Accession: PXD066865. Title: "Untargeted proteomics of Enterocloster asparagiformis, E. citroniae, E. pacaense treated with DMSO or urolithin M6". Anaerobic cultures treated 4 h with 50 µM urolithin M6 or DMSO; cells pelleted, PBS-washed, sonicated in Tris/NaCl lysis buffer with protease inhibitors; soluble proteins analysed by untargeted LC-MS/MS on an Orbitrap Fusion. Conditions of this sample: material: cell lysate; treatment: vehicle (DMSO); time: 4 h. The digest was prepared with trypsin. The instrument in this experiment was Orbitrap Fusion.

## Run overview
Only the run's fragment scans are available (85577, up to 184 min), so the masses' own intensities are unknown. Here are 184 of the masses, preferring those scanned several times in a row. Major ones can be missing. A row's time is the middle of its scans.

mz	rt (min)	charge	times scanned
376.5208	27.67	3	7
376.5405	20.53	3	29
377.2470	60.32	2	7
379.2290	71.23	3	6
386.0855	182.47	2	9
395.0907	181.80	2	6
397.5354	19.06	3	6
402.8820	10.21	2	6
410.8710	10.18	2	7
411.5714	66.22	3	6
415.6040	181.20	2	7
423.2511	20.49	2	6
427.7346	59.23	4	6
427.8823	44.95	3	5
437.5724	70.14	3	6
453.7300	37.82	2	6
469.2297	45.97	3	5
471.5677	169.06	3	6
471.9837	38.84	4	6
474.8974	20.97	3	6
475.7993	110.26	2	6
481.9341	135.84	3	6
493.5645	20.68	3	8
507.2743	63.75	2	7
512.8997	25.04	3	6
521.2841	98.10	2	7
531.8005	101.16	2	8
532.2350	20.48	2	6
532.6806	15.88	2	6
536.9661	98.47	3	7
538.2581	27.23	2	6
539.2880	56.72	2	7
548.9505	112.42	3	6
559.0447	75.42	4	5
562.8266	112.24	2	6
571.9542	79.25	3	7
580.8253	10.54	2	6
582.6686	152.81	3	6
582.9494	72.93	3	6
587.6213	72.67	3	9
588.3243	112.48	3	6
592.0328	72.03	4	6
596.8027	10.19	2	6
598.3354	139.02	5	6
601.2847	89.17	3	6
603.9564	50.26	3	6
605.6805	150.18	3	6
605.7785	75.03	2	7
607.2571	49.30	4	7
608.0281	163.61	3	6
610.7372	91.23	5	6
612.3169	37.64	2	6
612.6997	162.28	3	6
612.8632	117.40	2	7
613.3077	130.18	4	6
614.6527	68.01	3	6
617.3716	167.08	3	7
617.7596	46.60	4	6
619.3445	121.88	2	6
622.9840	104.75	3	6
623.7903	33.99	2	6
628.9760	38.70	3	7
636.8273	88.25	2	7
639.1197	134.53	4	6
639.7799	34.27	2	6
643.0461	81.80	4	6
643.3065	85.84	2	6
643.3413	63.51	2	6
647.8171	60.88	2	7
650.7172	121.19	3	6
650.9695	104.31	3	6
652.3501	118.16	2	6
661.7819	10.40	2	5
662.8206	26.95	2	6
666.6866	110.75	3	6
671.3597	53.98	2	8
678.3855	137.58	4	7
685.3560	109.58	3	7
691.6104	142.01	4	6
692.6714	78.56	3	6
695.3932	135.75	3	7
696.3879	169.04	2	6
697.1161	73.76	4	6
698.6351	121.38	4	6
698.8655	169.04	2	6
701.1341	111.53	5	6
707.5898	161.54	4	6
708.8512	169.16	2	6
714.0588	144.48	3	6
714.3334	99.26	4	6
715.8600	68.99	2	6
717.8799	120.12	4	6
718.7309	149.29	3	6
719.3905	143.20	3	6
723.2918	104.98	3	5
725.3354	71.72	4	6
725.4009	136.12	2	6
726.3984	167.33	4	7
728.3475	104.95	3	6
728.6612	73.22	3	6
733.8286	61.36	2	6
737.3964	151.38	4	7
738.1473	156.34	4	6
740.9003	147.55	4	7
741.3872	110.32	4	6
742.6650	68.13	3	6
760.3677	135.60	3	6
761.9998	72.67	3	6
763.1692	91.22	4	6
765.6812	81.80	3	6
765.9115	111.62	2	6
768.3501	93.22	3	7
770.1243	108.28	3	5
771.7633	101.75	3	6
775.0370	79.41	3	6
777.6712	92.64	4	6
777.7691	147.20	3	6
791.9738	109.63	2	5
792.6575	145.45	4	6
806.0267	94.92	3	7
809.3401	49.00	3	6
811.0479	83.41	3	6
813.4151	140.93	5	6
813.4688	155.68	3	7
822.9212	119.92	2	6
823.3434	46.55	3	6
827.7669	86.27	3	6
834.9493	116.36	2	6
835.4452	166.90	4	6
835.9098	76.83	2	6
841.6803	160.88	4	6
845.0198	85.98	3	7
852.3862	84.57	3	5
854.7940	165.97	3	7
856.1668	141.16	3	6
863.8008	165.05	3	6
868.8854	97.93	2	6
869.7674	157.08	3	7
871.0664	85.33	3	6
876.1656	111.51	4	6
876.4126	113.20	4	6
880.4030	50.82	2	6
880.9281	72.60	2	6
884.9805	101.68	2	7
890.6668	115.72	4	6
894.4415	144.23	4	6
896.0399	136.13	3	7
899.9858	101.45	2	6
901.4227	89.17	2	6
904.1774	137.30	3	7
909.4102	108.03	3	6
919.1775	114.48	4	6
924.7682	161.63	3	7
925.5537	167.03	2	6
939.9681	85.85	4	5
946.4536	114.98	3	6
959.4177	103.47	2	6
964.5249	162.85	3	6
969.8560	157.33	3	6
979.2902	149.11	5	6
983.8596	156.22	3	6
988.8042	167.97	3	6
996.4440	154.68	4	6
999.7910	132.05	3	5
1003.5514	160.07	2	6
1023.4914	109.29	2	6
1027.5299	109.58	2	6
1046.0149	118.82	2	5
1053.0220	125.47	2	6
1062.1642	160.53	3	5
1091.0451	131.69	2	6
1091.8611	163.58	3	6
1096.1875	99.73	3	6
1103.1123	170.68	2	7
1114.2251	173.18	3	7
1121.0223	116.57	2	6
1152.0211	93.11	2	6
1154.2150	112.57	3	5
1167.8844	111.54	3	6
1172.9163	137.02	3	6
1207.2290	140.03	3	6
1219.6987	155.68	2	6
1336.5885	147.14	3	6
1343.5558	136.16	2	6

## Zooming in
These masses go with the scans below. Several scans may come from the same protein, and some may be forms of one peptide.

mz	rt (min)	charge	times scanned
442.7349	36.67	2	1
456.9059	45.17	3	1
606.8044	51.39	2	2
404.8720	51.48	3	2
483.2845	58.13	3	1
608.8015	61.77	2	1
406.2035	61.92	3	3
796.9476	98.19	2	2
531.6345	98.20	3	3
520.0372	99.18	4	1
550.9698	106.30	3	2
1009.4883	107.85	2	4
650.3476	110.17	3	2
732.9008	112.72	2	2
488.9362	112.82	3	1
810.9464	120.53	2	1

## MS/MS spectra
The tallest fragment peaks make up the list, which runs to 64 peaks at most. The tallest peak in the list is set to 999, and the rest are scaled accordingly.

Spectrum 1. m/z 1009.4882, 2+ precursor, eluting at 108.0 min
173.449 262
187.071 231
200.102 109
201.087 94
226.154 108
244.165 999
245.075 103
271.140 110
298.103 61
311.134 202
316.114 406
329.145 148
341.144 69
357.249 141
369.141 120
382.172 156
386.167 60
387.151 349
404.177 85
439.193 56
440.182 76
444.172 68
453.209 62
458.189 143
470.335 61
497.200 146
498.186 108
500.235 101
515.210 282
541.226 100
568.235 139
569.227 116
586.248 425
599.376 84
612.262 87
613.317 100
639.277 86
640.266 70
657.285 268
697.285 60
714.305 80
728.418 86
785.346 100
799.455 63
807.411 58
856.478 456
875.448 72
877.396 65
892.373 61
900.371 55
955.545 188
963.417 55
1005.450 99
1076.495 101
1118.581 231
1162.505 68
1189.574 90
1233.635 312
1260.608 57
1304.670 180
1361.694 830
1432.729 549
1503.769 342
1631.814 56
Peak identities: b2 = 187.071, int AQ = 200.102, int EA = 201.087, y2-18 = 226.154, y2 = 244.165, int DE = 245.075, int AQA = 271.140, b3-18 = 298.103, int EAQ-18 = 311.134, b3 = 316.114, int EAQ = 329.145, y3 = 357.249, b4-18 = 369.141, b4 = 387.151, int DEAQ = 444.172, y4 = 470.335, b5-18 = 497.200, b5-17 = 498.186, b5 = 515.210, b6-18 = 568.235, b6 = 586.248, y5 = 599.376, b7-18 = 639.277, b7 = 657.285, b8-17 = 697.285, b8 = 714.305, y6 = 728.418, b9 = 785.346, y7 = 799.455, y16-18^2+ = 807.411, y8 = 856.478, b10 = 900.371, y9 = 955.545, b12 = 1162.505, y11 = 1233.635, y12 = 1304.670, y13 = 1361.694, y14 = 1432.729, y15 = 1503.769, y16 = 1631.814
Best hit: ADEAQAAGADYVGAEELIPK
Estimated confidence: 99%

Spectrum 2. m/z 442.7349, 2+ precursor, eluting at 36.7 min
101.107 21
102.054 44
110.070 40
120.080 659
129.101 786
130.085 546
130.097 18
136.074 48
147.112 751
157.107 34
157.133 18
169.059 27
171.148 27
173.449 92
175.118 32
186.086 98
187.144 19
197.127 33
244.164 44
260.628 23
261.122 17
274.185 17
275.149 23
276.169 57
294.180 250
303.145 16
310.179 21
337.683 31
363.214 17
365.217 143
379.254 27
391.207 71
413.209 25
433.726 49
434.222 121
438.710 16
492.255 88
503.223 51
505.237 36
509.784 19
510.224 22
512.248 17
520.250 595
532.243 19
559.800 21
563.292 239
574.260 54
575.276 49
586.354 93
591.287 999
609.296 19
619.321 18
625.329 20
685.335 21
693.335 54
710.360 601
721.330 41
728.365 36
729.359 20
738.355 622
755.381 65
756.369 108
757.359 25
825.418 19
Peak identities: immonium K = 101.107, immonium E = 102.054, immonium F = 120.080, y1-18 = 129.101, y1-17 = 130.085, immonium Y = 136.074, y1 = 147.112, b4^2+ = 260.628, y2-18 = 276.169, y2 = 294.180, b2-17 = 303.145, a3 = 363.214, y3 = 365.217, b3 = 391.207, prec-18^2+ = 433.726, prec-17^2+ = 434.222, a4 = 492.255, b4-17 = 503.223, b4 = 520.250, a5 = 563.292, b5-17 = 574.260, b5 = 591.287, a6 = 710.360, b6-17 = 721.330, y6 = 728.365, b6 = 738.355
Best hit: RYAEAFK
Estimated confidence: 99%

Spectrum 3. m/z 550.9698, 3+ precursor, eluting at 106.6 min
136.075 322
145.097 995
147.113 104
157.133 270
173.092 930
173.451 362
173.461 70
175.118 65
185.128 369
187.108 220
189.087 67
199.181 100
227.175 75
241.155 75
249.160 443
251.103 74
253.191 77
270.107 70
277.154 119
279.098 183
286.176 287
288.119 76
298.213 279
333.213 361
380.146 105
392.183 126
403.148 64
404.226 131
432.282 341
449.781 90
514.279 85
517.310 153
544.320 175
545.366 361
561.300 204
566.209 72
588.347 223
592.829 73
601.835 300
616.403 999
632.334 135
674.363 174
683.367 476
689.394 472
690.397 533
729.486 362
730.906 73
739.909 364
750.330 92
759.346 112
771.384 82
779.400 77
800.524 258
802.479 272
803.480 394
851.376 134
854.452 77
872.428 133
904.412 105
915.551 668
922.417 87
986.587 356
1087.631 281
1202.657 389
Peak identities: immonium Y = 136.075, a2 = 145.097, y1 = 147.113, int AL-28 = 157.133, b2 = 173.092, int AL = 185.128, int LY-28 = 249.160, int YD-28 = 251.103, int DTA-18 = 270.107, int LY = 277.154, int YD = 279.098, b3 = 286.176, int DTA = 288.119, int IAL = 298.213, y2 = 333.213, int YDT = 380.146, int LYD = 392.183, int DTAD = 403.148, y3 = 432.282, y10^2+ = 544.320, y4 = 545.366, y11-18^2+ = 592.829, y11^2+ = 601.835, y5 = 616.403, y12-18^2+ = 674.363, y12^2+ = 683.367, y6 = 729.486, y13-18^2+ = 730.906, y13^2+ = 739.909, y7 = 800.524, b8 = 851.376, b9-18 = 904.412, y8 = 915.551, b9 = 922.417, y9 = 986.587, y10 = 1087.631, y11 = 1202.657
Best hit: TALYDTADAIALVK(cm)K
Estimated confidence: 45%
Other contenders: TALYDTADAIALVKK(cm) 30%; another sequence or form 25%
These differ only in where the modification sits.

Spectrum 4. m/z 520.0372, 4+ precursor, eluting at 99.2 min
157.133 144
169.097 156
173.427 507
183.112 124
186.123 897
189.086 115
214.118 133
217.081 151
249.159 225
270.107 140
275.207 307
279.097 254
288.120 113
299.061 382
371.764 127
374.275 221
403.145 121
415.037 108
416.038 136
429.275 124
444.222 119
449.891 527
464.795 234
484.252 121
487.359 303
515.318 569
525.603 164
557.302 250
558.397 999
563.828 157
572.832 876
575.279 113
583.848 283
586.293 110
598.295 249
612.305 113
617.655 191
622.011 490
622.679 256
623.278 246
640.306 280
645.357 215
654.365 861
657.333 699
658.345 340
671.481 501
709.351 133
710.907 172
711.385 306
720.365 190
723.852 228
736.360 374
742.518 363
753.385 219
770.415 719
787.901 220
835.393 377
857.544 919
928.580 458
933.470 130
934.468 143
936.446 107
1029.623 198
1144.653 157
Peak identities: a2 = 186.123, int DT-28 = 189.086, b2 = 214.118, int DT = 217.081, int DTA-18 = 270.107, y2 = 275.207, int YD = 279.097, int DTA = 288.120, y7^2+ = 371.764, y3 = 374.275, int DTAD = 403.145, y8^2+ = 429.275, int DRTA = 444.222, y9^2+ = 464.795, y4 = 487.359, y10^2+ = 515.318, y5 = 558.397, y11-18^2+ = 563.828, y11^2+ = 572.832, b10^2+ = 575.279, b5 = 586.293, y17^3+ = 622.011, b6-17 = 640.306, y12-18^2+ = 645.357, y12^2+ = 654.365, b6 = 657.333, y6 = 671.481, y13^2+ = 710.907, y7 = 742.518, b7-17 = 753.385, b7 = 770.415, y8 = 857.544, y9 = 928.580, b8 = 933.470, b8 isotope = 934.468, y10 = 1029.623, y11 = 1144.653
Best hit: NVDRTALYDTADAIALVKK
Estimated confidence: 99%

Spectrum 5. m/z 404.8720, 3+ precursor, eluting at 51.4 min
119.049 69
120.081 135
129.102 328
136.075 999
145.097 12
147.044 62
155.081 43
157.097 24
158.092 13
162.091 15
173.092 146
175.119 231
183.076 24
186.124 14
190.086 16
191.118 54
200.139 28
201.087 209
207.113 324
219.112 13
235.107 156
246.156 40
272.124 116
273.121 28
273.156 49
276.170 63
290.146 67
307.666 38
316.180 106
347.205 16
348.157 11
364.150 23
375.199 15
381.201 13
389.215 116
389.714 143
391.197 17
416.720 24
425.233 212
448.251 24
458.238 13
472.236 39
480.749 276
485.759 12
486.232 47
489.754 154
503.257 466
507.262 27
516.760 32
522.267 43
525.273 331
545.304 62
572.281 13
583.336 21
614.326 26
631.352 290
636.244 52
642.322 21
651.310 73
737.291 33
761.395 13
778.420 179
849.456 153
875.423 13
Peak identities: immonium F = 120.081, immonium Y = 136.075, y1-17 = 158.092, int AE-28 = 173.092, y1 = 175.119, int AE-18 = 183.076, int AF-28 = 191.118, int AE = 201.087, a2 = 207.113, int AF = 219.112, b2 = 235.107, int AEA = 272.124, y2-17 = 273.121, int FK = 276.170, y2 = 290.146, y5-17^2+ = 307.666, y5^2+ = 316.180, int AFK = 347.205, int EAF = 348.157, b3 = 364.150, y6-17^2+ = 381.201, y3 = 389.215, y6^2+ = 389.714, y7-17^2+ = 416.720, y7^2+ = 425.233, y8-18^2+ = 480.749, y4-17 = 486.232, y8^2+ = 489.754, y4 = 503.257, y9-17^2+ = 516.760, y9^2+ = 525.273, y5-17 = 614.326, y5 = 631.352, y6-17 = 761.395, y6 = 778.420, y7 = 849.456
Best hit: YAEAFKNVDR
Estimated confidence: 99%

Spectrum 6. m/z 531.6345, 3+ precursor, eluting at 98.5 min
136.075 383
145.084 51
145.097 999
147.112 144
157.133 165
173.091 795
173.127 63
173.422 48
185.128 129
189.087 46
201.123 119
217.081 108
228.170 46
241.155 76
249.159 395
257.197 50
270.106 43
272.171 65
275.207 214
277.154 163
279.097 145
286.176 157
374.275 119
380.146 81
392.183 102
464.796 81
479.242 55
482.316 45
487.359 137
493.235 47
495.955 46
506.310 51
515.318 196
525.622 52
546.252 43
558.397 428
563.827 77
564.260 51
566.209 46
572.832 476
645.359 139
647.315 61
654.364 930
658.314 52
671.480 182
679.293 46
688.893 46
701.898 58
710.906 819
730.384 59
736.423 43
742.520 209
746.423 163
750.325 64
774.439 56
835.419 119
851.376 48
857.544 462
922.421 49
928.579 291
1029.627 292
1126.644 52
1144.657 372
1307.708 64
Relative to scan 4, this peptide measures about 484.24 Da lighter. Recurring here: scan 4's y9, y9^2+, y10, y10^2+, y11, y11^2+, y12^2+ and y13^2+. Moved by the same mass: that scan's b6 to 173.091 (b2 here), b7 to 286.176 (b3 here).
Peak identities: immonium Y = 136.075, a2 = 145.097, y1 = 147.112, int AL-28 = 157.133, b2 = 173.091, int AL = 185.128, int DT-28 = 189.087, int DT = 217.081, int VK = 228.170, int LY-28 = 249.159, y2-18 = 257.197, y2 = 275.207, int LY = 277.154, int YD = 279.097, b3 = 286.176, y3 = 374.275, int YDT = 380.146, int LYD = 392.183, y9^2+ = 464.796, y4 = 487.359, y10-18^2+ = 506.310, y10^2+ = 515.318, b5-18 = 546.252, y5 = 558.397, y11-18^2+ = 563.827, b5 = 564.260, y11^2+ = 572.832, y12-18^2+ = 645.359, y12^2+ = 654.364, y6 = 671.480, y13-18^2+ = 701.898, y13^2+ = 710.906, y7 = 742.520, y14^2+ = 746.423, b8 = 851.376, y8 = 857.544, b9 = 922.421, y9 = 928.579, y10 = 1029.627, y11-18 = 1126.644, y11 = 1144.657, y12 = 1307.708
Best hit: TALYDTADAIALVKK
Estimated confidence: 99%

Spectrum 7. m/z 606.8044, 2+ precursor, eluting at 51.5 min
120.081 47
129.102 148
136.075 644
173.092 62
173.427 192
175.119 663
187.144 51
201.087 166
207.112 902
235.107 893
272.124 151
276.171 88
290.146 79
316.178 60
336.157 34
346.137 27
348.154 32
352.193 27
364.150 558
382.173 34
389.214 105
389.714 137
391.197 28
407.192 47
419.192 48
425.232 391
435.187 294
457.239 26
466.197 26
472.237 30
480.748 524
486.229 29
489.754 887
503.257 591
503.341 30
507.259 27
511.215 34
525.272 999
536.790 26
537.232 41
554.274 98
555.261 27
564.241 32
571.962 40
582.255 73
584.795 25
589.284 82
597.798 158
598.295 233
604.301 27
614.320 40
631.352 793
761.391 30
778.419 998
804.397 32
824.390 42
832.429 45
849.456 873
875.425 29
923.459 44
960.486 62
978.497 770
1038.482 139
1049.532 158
Same neutral mass as scan 5, in a different charge state and at about the same time. Shared peaks include that scan's y5, y5^2+, y6, y6^2+, y7, y7^2+, y8^2+ and y9^2+.
Peak identities: immonium F = 120.081, immonium Y = 136.075, int AE-28 = 173.092, y1 = 175.119, int AE = 201.087, a2 = 207.112, b2 = 235.107, int AEA = 272.124, int FK = 276.171, y2 = 290.146, y5^2+ = 316.178, a3 = 336.157, b3-18 = 346.137, int EAF = 348.154, b3 = 364.150, y3 = 389.214, y6^2+ = 389.714, a4 = 407.192, int AEAF = 419.192, y7^2+ = 425.232, b4 = 435.187, int KNVD = 457.239, y8-18^2+ = 480.748, y4-17 = 486.229, y8^2+ = 489.754, y4 = 503.257, y9^2+ = 525.272, b5-18 = 564.241, b5 = 582.255, prec-18^2+ = 597.798, prec-17^2+ = 598.295, y5-17 = 614.320, y5 = 631.352, y6-17 = 761.391, y6 = 778.419, b7 = 824.390, y7-17 = 832.429, y7 = 849.456, b8 = 923.459, y8-18 = 960.486, y8 = 978.497, b9 = 1038.482, y9 = 1049.532
Best hit: YAEAFKNVDR
Estimated confidence: 99%

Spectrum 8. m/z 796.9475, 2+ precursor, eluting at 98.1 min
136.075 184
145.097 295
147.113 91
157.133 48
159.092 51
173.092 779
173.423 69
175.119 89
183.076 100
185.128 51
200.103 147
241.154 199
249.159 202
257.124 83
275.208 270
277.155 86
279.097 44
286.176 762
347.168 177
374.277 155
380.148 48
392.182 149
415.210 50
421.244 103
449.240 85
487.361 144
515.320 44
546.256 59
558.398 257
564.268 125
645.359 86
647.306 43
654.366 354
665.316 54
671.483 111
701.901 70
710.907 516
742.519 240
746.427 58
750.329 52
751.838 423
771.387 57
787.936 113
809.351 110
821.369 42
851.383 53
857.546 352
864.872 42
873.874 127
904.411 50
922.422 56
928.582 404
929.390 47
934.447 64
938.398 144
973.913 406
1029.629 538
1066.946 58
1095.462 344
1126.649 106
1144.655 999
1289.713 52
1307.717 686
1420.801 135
The same neutral mass as scan 6, at another charge and at about the same time. The peaks in common include that scan's y9, y10, y10^2+, y11, y12, y12^2+, y13^2+ and y14^2+.
Peak identities: immonium Y = 136.075, a2 = 145.097, y1 = 147.113, int AL-28 = 157.133, b2 = 173.092, int AL = 185.128, int LY-28 = 249.159, y2 = 275.208, int LY = 277.155, int YD = 279.097, b3 = 286.176, y3 = 374.277, int YDT = 380.148, int LYD = 392.182, a4 = 421.244, b4 = 449.240, y4 = 487.361, y10^2+ = 515.320, b5-18 = 546.256, y5 = 558.398, b5 = 564.268, y12-18^2+ = 645.359, b6-18 = 647.306, y12^2+ = 654.366, b6 = 665.316, y6 = 671.483, y13-18^2+ = 701.901, y13^2+ = 710.907, y7 = 742.519, y14^2+ = 746.427, b8 = 851.383, y8 = 857.546, b9-18 = 904.411, b9 = 922.422, y9 = 928.582, y10 = 1029.629, y11-18 = 1126.649, y11 = 1144.655, y12-18 = 1289.713, y12 = 1307.717, y13 = 1420.801
Best hit: TALYDTADAIALVKK
Estimated confidence: 99%

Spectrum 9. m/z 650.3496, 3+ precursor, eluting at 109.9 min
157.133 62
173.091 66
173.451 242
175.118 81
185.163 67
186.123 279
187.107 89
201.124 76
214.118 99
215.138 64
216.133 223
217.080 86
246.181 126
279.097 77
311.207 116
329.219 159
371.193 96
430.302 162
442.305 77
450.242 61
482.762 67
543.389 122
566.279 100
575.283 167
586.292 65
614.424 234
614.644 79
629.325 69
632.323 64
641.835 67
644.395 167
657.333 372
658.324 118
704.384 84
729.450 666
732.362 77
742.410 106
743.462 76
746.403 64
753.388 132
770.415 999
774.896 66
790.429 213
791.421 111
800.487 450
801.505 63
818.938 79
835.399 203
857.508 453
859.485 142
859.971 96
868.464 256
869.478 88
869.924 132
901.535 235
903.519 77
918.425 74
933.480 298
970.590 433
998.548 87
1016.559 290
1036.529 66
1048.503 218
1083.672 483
Compared with scan 4, the neutral mass is about 128.09 Da lighter. The peaks in common include that scan's b2, b5, b6, b7, b8 and b10^2+. Shifted by that mass: scan 4's y3 to 246.181 (y2 here), y5 to 430.302 (y4 here), y6 to 543.389 (y5 here), y7 to 614.424 (y6 here), y8 to 729.450 (y7 here).
Peak identities: int TA = 173.091, a2 = 186.123, b2 = 214.118, int DT = 217.080, y2 = 246.181, int YD = 279.097, int ADAI = 371.193, y4 = 430.302, y5 = 543.389, b10-18^2+ = 566.279, b10^2+ = 575.283, b5 = 586.292, y6 = 614.424, b6 = 657.333, y7 = 729.450, b7-17 = 753.388, b7 = 770.415, y8 = 800.487, y16^2+ = 868.464, y9 = 901.535, b8 = 933.480, y10-18 = 998.548, y10 = 1016.559, b9 = 1048.503
Best hit: NVDRTALYDTADAIALVK
Estimated confidence: 99%

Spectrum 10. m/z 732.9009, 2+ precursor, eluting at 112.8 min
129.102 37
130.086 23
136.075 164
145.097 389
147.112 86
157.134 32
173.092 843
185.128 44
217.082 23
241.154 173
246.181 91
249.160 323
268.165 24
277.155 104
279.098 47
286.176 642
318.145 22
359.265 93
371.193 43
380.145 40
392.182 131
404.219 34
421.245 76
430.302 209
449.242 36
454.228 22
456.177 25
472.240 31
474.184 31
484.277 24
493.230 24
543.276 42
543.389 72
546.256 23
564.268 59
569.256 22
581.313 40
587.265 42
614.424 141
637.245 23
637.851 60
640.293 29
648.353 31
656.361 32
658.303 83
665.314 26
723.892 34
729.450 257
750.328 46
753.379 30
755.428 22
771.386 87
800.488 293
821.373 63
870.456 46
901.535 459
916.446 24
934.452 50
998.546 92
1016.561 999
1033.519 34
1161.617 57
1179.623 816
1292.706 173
Against scan 8, the neutral mass is about 128.09 Da lighter. The peaks in common include scan 8's b2, b3, b4, b5, b6 and y1. Moved by the same mass: scan 8's y3 to 246.181 (y2 here), y4 to 359.265 (y3 here), y5 to 430.302 (y4 here), y6 to 543.389 (y5 here), y7 to 614.424 (y6 here).
Peak identities: y1-18 = 129.102, y1-17 = 130.086, immonium Y = 136.075, a2 = 145.097, y1 = 147.112, int AL-28 = 157.134, b2 = 173.092, int AL = 185.128, int DT = 217.082, y2 = 246.181, int LY-28 = 249.160, b3-18 = 268.165, int LY = 277.155, int YD = 279.098, b3 = 286.176, y3 = 359.265, int ADAI = 371.193, int YDT = 380.145, int LYD = 392.182, a4 = 421.245, y4 = 430.302, b4 = 449.242, int LYDT = 493.230, y5 = 543.389, b5-18 = 546.256, b5 = 564.268, y11-18^2+ = 581.313, y6 = 614.424, y12-18^2+ = 637.851, b6 = 665.314, prec-18^2+ = 723.892, y7 = 729.450, y8 = 800.488, y9 = 901.535, y10-18 = 998.546, y10 = 1016.561, y11-18 = 1161.617, y11 = 1179.623, y12 = 1292.706
Best hit: TALYDTADAIALVK
Estimated confidence: 99%

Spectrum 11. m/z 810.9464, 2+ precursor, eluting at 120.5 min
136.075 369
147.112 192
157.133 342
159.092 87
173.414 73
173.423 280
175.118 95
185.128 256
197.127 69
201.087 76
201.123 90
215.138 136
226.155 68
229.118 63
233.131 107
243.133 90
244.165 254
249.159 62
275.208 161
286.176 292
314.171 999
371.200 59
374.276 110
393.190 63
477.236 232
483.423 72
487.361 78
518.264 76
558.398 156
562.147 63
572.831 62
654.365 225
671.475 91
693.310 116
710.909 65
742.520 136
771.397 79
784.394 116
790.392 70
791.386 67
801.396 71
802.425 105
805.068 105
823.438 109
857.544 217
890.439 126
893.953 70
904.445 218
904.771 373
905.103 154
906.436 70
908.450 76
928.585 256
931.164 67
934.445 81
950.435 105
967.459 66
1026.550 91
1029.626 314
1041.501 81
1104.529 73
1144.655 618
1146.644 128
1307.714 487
Compared with scan 6, the neutral mass is about 28.00 Da heavier. The peaks in common include that scan's y8, y9, y10, y11, y11^2+, y12, y12^2+ and y13^2+. Moved by the same mass: scan 6's b2 to 201.087, b3 to 314.171.
Peak identities: immonium Y = 136.075, y1 = 147.112, int AL-28 = 157.133, int AL = 185.128, b2 = 201.087, y2 = 275.208, a3 = 286.176, b3 = 314.171, y3 = 374.276, b4 = 477.236, y4 = 487.361, y5 = 558.398, y11^2+ = 572.831, y12^2+ = 654.365, y6 = 671.475, b6 = 693.310, y13^2+ = 710.909, y7 = 742.520, prec-17^2+ = 802.425, y8 = 857.544, y9 = 928.585, y10 = 1029.626, y11 = 1144.655, y12 = 1307.714
Best hit: (fo)-TALYDTADAIALVKK
Estimated confidence: 85%
Other contenders: another sequence or form 15%

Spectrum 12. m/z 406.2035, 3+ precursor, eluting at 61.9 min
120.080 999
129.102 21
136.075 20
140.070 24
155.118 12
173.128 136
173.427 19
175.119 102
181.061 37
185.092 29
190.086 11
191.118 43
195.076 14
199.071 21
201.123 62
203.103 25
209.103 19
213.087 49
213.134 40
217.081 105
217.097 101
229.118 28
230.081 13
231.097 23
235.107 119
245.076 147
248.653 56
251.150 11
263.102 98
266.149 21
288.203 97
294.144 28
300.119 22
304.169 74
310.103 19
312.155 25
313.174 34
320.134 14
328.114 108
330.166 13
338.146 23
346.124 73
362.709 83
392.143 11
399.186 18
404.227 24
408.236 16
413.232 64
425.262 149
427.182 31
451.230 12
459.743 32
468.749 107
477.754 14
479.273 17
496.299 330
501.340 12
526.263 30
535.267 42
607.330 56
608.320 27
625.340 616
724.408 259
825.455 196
Peak identities: immonium F = 120.080, int TV-28 = 173.128, y1 = 175.119, int TV = 201.123, int ET-28 = 203.103, int AH = 209.103, int ET-18 = 213.087, y3^2+ = 213.134, int DE-28 = 217.081, int VE = 229.118, int ET = 231.097, a2 = 235.107, int DE = 245.076, y4^2+ = 248.653, int HI = 251.150, b2 = 263.102, y2 = 288.203, y5-18^2+ = 304.169, int ETV-18 = 312.155, y5^2+ = 313.174, int EAH-18 = 320.134, int DET-18 = 328.114, int ETV = 330.166, int EAH = 338.146, int DET = 346.124, y6^2+ = 362.709, b3 = 392.143, y7-18^2+ = 404.227, y3-17 = 408.236, y7^2+ = 413.232, y3 = 425.262, int EAHI = 451.230, y8-18^2+ = 468.749, y8^2+ = 477.754, y4-17 = 479.273, y4 = 496.299, y9-18^2+ = 526.263, y9^2+ = 535.267, y5-18 = 607.330, y5-17 = 608.320, y5 = 625.340, y6 = 724.408, y7 = 825.455
Best hit: FDETVEAHIR
Estimated confidence: 99%

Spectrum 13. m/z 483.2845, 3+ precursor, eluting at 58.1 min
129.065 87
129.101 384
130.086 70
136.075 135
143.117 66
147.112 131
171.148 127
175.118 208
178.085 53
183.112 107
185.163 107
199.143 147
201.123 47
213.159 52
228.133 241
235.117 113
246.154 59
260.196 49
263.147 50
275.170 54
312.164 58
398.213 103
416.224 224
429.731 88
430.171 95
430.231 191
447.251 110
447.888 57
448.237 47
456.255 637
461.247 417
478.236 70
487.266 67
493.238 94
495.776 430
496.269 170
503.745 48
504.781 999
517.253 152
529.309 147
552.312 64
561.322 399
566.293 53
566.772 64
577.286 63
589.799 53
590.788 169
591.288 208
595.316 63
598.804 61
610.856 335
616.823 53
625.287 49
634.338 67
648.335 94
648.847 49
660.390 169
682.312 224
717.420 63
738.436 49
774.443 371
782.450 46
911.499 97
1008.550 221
Peak identities: b2 = 129.065, int VV-28 = 171.148, y1 = 175.118, int VL-28 = 185.163, int VV = 199.143, int VL = 213.159, b3 = 228.133, int PH = 235.117, y8-18^2+ = 447.251, y8^2+ = 456.255, y9-18^2+ = 495.776, y9-17^2+ = 496.269, y9^2+ = 504.781, y10-18^2+ = 552.312, y10^2+ = 561.322, y11^2+ = 610.856, y12^2+ = 660.390, y6 = 717.420, y7 = 774.443, y8 = 911.499, y9 = 1008.550
Best hit: GAVVLPHGTGK(cm)VVR
Estimated confidence: 70%
Other contenders: another sequence or form 30%

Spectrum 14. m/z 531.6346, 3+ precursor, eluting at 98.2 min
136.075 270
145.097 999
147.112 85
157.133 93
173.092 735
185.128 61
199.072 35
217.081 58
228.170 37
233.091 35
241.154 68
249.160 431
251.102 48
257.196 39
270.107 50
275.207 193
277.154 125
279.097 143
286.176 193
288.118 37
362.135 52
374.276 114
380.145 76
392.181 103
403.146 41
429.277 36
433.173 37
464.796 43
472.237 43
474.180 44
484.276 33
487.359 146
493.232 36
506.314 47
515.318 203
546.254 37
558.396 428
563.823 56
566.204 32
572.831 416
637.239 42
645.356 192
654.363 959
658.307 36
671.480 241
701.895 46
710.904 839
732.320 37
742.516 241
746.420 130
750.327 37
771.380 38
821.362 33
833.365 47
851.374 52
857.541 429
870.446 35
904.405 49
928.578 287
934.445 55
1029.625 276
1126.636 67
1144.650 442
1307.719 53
The same precursor as scan 6 and at about the same time. Recurring here: that scan's y10, y10^2+, y11, y11^2+, y12, y12^2+, y13^2+ and y14^2+.
Peak identities: immonium Y = 136.075, a2 = 145.097, y1 = 147.112, int AL-28 = 157.133, b2 = 173.092, int AL = 185.128, int DT-18 = 199.072, int DT = 217.081, int VK = 228.170, int LY-28 = 249.160, int YD-28 = 251.102, y2-18 = 257.196, int DTA-18 = 270.107, y2 = 275.207, int LY = 277.154, int YD = 279.097, b3 = 286.176, int DTA = 288.118, int YDT-18 = 362.135, y3 = 374.276, int YDT = 380.145, int LYD = 392.181, int DTAD = 403.146, y8^2+ = 429.277, y9^2+ = 464.796, y4 = 487.359, int LYDT = 493.232, y10-18^2+ = 506.314, y10^2+ = 515.318, b5-18 = 546.254, y5 = 558.396, y11-18^2+ = 563.823, y11^2+ = 572.831, y12-18^2+ = 645.356, y12^2+ = 654.363, y6 = 671.480, y13-18^2+ = 701.895, y13^2+ = 710.904, y7 = 742.516, y14^2+ = 746.420, b8-18 = 833.365, b8 = 851.374, y8 = 857.541, b9-18 = 904.405, y9 = 928.578, y10 = 1029.625, y11-18 = 1126.636, y11 = 1144.650, y12 = 1307.719
Best hit: TALYDTADAIALVKK
Estimated confidence: 99%

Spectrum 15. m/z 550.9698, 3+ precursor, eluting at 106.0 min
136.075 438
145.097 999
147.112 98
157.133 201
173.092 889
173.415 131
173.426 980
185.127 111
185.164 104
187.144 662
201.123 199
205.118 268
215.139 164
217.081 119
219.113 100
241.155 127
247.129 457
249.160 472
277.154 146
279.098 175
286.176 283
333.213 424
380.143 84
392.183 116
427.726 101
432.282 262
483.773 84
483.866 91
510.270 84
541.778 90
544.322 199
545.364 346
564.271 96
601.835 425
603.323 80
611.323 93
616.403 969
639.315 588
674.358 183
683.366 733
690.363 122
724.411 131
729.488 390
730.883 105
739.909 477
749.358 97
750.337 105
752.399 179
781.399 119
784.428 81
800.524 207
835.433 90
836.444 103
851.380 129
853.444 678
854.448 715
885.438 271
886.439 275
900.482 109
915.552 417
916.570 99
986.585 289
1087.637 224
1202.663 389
Relative to scan 14, the neutral mass is about 58.01 Da heavier. The peaks in common include that scan's b2, b3 and b8. Shifted by that mass: that scan's y1 to 205.118, y2 to 333.213, y3 to 432.282, y4 to 545.364, y5 to 616.403.
Peak identities: immonium Y = 136.075, a2 = 145.097, int AL-28 = 157.133, b2 = 173.092, int AL = 185.127, y1 = 205.118, int DT = 217.081, int LY-28 = 249.160, int LY = 277.154, int YD = 279.098, b3 = 286.176, y2 = 333.213, int YDT = 380.143, int LYD = 392.183, y3 = 432.282, y10^2+ = 544.322, y4 = 545.364, b5 = 564.271, y11^2+ = 601.835, y5 = 616.403, y12-18^2+ = 674.358, y12^2+ = 683.366, y6 = 729.488, y13^2+ = 739.909, y7 = 800.524, b8 = 851.380, y8 = 915.552, y9 = 986.585, y10 = 1087.637, y11 = 1202.663
Best hit: TALYDTADAIALVKK(cm)
Estimated confidence: 65%
Other contenders: TALYDTADAIALVK(cm)K 10%; another sequence or form 25%
These differ only in where the modification sits.

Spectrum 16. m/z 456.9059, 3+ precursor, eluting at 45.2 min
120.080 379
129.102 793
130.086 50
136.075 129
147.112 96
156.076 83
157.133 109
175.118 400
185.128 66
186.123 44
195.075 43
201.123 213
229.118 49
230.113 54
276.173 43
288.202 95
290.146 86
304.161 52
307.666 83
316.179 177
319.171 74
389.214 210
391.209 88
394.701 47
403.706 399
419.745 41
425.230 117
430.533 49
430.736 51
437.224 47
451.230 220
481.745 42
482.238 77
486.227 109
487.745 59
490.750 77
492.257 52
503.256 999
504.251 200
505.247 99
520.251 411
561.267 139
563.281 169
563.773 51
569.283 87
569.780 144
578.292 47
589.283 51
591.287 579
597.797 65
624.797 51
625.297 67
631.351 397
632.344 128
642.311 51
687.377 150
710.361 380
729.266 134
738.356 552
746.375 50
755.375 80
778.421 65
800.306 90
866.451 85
Relative to scan 7, this peptide measures about 156.10 Da heavier. Recurring here: that scan's y1, y2, y3, y4, y5, y5^2+, y6 and y7^2+. Shifted by that mass: scan 7's b2 to 391.209 (b3 here), b3 to 520.251 (b4 here), b4 to 591.287 (b5 here), b5 to 738.356 (b6 here).
Peak identities: immonium F = 120.080, immonium Y = 136.075, y1 = 175.118, y2 = 290.146, y5-17^2+ = 307.666, y5^2+ = 316.179, y3 = 389.214, b3 = 391.209, y7^2+ = 425.230, prec-17^3+ = 451.230, b8-18^2+ = 481.745, b8-17^2+ = 482.238, y4-17 = 486.227, b8^2+ = 490.750, a4 = 492.257, y4 = 503.256, b4 = 520.251, b10-17^2+ = 589.283, b5 = 591.287, b10^2+ = 597.797, y5 = 631.351, a6 = 710.361, b6 = 738.356, y6 = 778.421, b7 = 866.451
Best hit: RYAEAFKNVDR
Estimated confidence: 99%

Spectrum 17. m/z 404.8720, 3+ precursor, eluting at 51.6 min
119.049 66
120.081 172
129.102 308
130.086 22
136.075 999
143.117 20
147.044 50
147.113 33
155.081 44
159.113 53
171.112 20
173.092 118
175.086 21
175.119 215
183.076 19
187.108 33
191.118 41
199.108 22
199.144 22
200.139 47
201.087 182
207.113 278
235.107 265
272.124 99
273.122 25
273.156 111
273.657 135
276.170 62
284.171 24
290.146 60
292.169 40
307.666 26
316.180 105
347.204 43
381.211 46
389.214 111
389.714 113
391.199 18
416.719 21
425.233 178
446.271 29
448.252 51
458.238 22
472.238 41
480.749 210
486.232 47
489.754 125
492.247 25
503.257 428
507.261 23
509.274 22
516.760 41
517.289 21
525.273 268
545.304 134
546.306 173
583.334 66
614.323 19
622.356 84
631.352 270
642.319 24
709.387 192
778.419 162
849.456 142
Same precursor as scan 5 and at about the same time. The peaks in common include that scan's y5, y5^2+, y6, y6^2+, y7, y7^2+, y8^2+ and y9^2+.
Peak identities: immonium F = 120.081, immonium Y = 136.075, int AE-28 = 173.092, y1 = 175.119, int AE-18 = 183.076, int AE = 201.087, a2 = 207.113, b2 = 235.107, int AEA = 272.124, y2-17 = 273.122, int FK = 276.170, y2 = 290.146, y5-17^2+ = 307.666, y5^2+ = 316.180, y3 = 389.214, y6^2+ = 389.714, y7-17^2+ = 416.719, y7^2+ = 425.233, y8-18^2+ = 480.749, y4-17 = 486.232, y8^2+ = 489.754, y4 = 503.257, y9-17^2+ = 516.760, y9^2+ = 525.273, y5-17 = 614.323, y5 = 631.352, y6 = 778.419, y7 = 849.456
Best hit: YAEAFKNVDR
Estimated confidence: 99%

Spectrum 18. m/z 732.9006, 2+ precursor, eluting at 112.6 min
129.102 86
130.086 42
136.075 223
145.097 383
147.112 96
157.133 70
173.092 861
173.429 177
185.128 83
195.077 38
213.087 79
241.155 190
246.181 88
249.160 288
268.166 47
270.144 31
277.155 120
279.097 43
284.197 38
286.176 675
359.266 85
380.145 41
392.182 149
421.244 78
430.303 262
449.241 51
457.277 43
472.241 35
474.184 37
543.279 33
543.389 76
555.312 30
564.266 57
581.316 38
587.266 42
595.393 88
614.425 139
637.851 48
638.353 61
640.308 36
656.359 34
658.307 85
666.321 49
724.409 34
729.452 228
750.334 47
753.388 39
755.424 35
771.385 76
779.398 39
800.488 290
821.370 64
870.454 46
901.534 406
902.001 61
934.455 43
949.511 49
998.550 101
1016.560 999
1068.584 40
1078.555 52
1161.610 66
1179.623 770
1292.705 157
The same precursor as scan 10 and at about the same time. The peaks in common include that scan's y5, y6, y7, y8, y9, y10, y11 and y12.
Peak identities: y1-18 = 129.102, y1-17 = 130.086, immonium Y = 136.075, a2 = 145.097, y1 = 147.112, int AL-28 = 157.133, b2 = 173.092, int AL = 185.128, y2 = 246.181, int LY-28 = 249.160, b3-18 = 268.166, int LY = 277.155, int YD = 279.097, int ALV = 284.197, b3 = 286.176, y3 = 359.266, int YDT = 380.145, int LYD = 392.182, a4 = 421.244, y4 = 430.303, b4 = 449.241, y5 = 543.389, b5 = 564.266, y11-18^2+ = 581.316, y6 = 614.425, y12-18^2+ = 637.851, y12-18^2+ isotope = 638.353, y7 = 729.452, y8 = 800.488, y9 = 901.534, y10-18 = 998.550, y10 = 1016.560, y11-18 = 1161.610, y11 = 1179.623, y12 = 1292.705
Best hit: TALYDTADAIALVK
Estimated confidence: 99%

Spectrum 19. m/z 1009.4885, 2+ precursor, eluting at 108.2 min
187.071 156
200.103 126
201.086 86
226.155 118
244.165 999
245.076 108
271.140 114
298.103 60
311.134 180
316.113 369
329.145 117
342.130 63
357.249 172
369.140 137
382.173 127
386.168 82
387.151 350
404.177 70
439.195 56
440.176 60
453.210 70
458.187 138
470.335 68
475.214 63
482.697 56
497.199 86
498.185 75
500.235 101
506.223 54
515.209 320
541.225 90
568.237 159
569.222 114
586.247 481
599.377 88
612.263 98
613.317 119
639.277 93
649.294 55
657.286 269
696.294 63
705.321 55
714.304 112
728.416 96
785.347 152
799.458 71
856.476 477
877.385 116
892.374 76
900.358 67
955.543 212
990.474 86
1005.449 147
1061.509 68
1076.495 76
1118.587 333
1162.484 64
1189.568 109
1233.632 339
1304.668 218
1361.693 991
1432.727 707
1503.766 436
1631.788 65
The same precursor as scan 1 and at about the same time. The peaks in common include scan 1's y7, y8, y9, y11, y12, y13, y14 and y15.
Peak identities: b2 = 187.071, int AQ = 200.103, int EA = 201.086, y2-18 = 226.155, y2 = 244.165, int DE = 245.076, int AQA = 271.140, b3-18 = 298.103, int EAQ-18 = 311.134, b3 = 316.113, int EAQ = 329.145, y3 = 357.249, b4-18 = 369.140, b4 = 387.151, y4 = 470.335, b5-18 = 497.199, b5-17 = 498.185, b5 = 515.209, b6-18 = 568.237, b6-17 = 569.222, b6 = 586.247, y5 = 599.377, b7-18 = 639.277, b7 = 657.286, b8-18 = 696.294, b8 = 714.304, y6 = 728.416, b9 = 785.347, y7 = 799.458, y8 = 856.476, b10 = 900.358, y9 = 955.543, y11 = 1233.632, y12 = 1304.668, y13 = 1361.693, y14 = 1432.727, y15 = 1503.766
Best hit: ADEAQAAGADYVGAEELIPK
Estimated confidence: 99%

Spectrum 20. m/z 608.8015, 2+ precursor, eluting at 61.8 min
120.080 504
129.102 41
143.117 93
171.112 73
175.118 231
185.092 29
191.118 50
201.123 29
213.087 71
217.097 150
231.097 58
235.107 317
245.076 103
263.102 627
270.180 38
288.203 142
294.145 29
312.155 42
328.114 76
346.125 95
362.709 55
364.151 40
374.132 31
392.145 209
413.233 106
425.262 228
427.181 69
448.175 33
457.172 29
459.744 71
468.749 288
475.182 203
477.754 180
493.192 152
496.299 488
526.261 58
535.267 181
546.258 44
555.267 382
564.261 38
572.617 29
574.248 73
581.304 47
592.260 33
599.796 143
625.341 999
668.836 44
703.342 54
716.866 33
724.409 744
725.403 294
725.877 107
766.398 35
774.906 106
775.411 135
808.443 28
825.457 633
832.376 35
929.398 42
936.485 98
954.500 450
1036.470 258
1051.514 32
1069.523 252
Same neutral mass as scan 12, in a different charge state and at about the same time. The peaks in common include that scan's y4, y5, y6, y6^2+, y7, y7^2+, y8^2+ and y9^2+.
Peak identities: immonium F = 120.080, y1 = 175.118, int TV = 201.123, int ET-18 = 213.087, int ET = 231.097, a2 = 235.107, int DE = 245.076, b2 = 263.102, y2 = 288.203, int DET-18 = 328.114, int DET = 346.125, y6^2+ = 362.709, a3 = 364.151, b3-18 = 374.132, b3 = 392.145, y7^2+ = 413.233, y3 = 425.262, y8-18^2+ = 468.749, b4-18 = 475.182, y8^2+ = 477.754, b4 = 493.192, y4 = 496.299, y9-18^2+ = 526.261, y9^2+ = 535.267, b5-18 = 574.248, b5 = 592.260, prec-18^2+ = 599.796, y5 = 625.341, y6 = 724.409, y7 = 825.457, b8 = 929.398, y8-18 = 936.485, y8 = 954.500, y9-18 = 1051.514, y9 = 1069.523
Best hit: FDETVEAHIR
Estimated confidence: 99%

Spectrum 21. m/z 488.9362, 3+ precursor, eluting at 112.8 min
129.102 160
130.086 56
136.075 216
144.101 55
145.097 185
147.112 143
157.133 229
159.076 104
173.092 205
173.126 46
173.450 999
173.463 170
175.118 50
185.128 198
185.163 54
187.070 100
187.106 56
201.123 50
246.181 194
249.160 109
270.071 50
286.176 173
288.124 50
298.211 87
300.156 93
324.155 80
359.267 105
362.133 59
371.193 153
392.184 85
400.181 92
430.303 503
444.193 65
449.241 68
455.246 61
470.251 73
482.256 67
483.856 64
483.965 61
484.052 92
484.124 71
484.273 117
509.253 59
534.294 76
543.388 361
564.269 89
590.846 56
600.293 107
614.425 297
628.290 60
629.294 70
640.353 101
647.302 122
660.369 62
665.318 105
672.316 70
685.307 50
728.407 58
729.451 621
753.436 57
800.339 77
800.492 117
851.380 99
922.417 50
The same neutral mass as scan 18, in a different charge state and at about the same time. Shared peaks include that scan's y1, y2, y3, y4, y5, y6, y7 and y8.
Peak identities: y1-18 = 129.102, y1-17 = 130.086, immonium Y = 136.075, a2 = 145.097, y1 = 147.112, int AL-28 = 157.133, int AD-28 = 159.076, b2 = 173.092, int AL = 185.128, int AD = 187.070, y2 = 246.181, b3 = 286.176, int IAL = 298.211, int DAI = 300.156, y3 = 359.267, int ADAI = 371.193, int LYD = 392.184, y4 = 430.303, b4 = 449.241, y5 = 543.388, b5 = 564.269, y6 = 614.425, b6-18 = 647.302, b6 = 665.318, y7 = 729.451, y8 = 800.492, b8 = 851.380, b9 = 922.417
Best hit: TALYDTADAIALVK
Estimated confidence: 99%

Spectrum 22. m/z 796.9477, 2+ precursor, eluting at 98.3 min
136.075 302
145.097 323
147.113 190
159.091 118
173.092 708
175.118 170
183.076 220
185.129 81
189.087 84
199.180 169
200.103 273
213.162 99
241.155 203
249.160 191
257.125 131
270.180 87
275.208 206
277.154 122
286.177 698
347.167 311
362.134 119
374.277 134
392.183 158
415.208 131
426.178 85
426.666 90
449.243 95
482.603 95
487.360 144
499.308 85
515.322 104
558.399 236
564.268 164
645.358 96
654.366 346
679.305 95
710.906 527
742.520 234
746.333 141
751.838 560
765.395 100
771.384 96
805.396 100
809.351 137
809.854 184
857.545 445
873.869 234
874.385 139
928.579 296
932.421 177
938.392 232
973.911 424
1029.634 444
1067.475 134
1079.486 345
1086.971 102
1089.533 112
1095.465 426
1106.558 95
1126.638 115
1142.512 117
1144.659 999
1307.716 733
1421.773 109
The same precursor as scan 8 and at about the same time. Recurring here: that scan's y8, y9, y10, y10^2+, y11, y12, y12^2+ and y13^2+.
Peak identities: immonium Y = 136.075, a2 = 145.097, y1 = 147.113, b2 = 173.092, int AL = 185.129, int LV = 213.162, int LY-28 = 249.160, y2 = 275.208, int LY = 277.154, b3 = 286.177, y3 = 374.277, int LYD = 392.183, b4 = 449.243, y4 = 487.360, y10^2+ = 515.322, y5 = 558.399, b5 = 564.268, y12-18^2+ = 645.358, y12^2+ = 654.366, y13^2+ = 710.906, y7 = 742.520, y8 = 857.545, y9 = 928.579, y10 = 1029.634, y11-18 = 1126.638, y11 = 1144.659, y12 = 1307.716
Best hit: TALYDTADAIALVKK
Estimated confidence: 99%

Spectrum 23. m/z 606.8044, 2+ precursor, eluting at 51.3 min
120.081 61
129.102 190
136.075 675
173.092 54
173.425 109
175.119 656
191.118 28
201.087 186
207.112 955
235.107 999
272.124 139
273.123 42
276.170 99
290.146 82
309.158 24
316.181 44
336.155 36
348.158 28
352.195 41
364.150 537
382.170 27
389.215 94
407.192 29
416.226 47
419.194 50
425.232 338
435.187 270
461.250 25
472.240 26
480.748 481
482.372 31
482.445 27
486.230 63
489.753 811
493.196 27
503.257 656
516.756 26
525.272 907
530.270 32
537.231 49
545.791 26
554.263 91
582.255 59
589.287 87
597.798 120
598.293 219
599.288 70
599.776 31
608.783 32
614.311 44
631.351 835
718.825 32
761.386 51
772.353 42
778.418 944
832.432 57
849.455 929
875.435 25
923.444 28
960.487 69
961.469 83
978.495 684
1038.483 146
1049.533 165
The same precursor as scan 7 and at about the same time. Recurring here: that scan's y5^2+, y6, y7, y7^2+, y8, y8^2+, y9 and y9^2+.
Peak identities: immonium F = 120.081, immonium Y = 136.075, int AE-28 = 173.092, y1 = 175.119, int AE = 201.087, a2 = 207.112, b2 = 235.107, int AEA = 272.124, int FK = 276.170, y2 = 290.146, y5^2+ = 316.181, a3 = 336.155, b3 = 364.150, y3 = 389.215, a4 = 407.192, y7-18^2+ = 416.226, int AEAF = 419.194, y7^2+ = 425.232, b4 = 435.187, int AFKN = 461.250, y8-18^2+ = 480.748, y4-17 = 486.230, y8^2+ = 489.753, y4 = 503.257, y9-17^2+ = 516.756, y9^2+ = 525.272, a5 = 554.263, b5 = 582.255, prec-18^2+ = 597.798, prec-17^2+ = 598.293, y5 = 631.351, y6-17 = 761.386, y6 = 778.418, y7-17 = 832.432, y7 = 849.455, y8-18 = 960.487, y8-17 = 961.469, y8 = 978.495, b9 = 1038.483, y9 = 1049.533
Best hit: YAEAFKNVDR
Estimated confidence: 99%

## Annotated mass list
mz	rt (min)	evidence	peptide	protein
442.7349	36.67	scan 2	RYAEAFK	rplA
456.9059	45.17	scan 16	RYAEAFKNVDR	rplA
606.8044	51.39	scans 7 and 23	YAEAFKNVDR	rplA
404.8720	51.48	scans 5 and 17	YAEAFKNVDR	rplA
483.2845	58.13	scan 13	GAVVLPHGTGK(cm)VVR (uncertain)	rplA, if the peptide is right
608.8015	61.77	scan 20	FDETVEAHIR	rplA
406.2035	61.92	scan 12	FDETVEAHIR	rplA
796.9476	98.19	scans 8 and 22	TALYDTADAIALVKK	rplA
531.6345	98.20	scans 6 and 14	TALYDTADAIALVKK	rplA
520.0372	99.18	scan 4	NVDRTALYDTADAIALVKK	rplA
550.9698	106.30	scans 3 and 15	TALYDTADAIALVKK(cm) (uncertain)	rplA, if the peptide is right
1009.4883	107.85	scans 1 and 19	ADEAQAAGADYVGAEELIPK	rplA
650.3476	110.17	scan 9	NVDRTALYDTADAIALVK	rplA
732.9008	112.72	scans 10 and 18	TALYDTADAIALVK	rplA
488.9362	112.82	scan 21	TALYDTADAIALVK	rplA
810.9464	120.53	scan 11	(fo)-TALYDTADAIALVKK	rplA

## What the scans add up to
- Scans 1, 2, 4, 5, 6, 7, 8, 9, 10, 11, 12, 14, 16, 17, 18, 19, 20, 21, 22 and 23: 9 peptides of Large ribosomal subunit protein uL1 (rplA, C0DBQ8, [Clostridium] asparagiforme). These scans cover residues 6-31, 37-46 and 83-102 of its 231 residues. Scans 3, 13 and 15 may belong here too.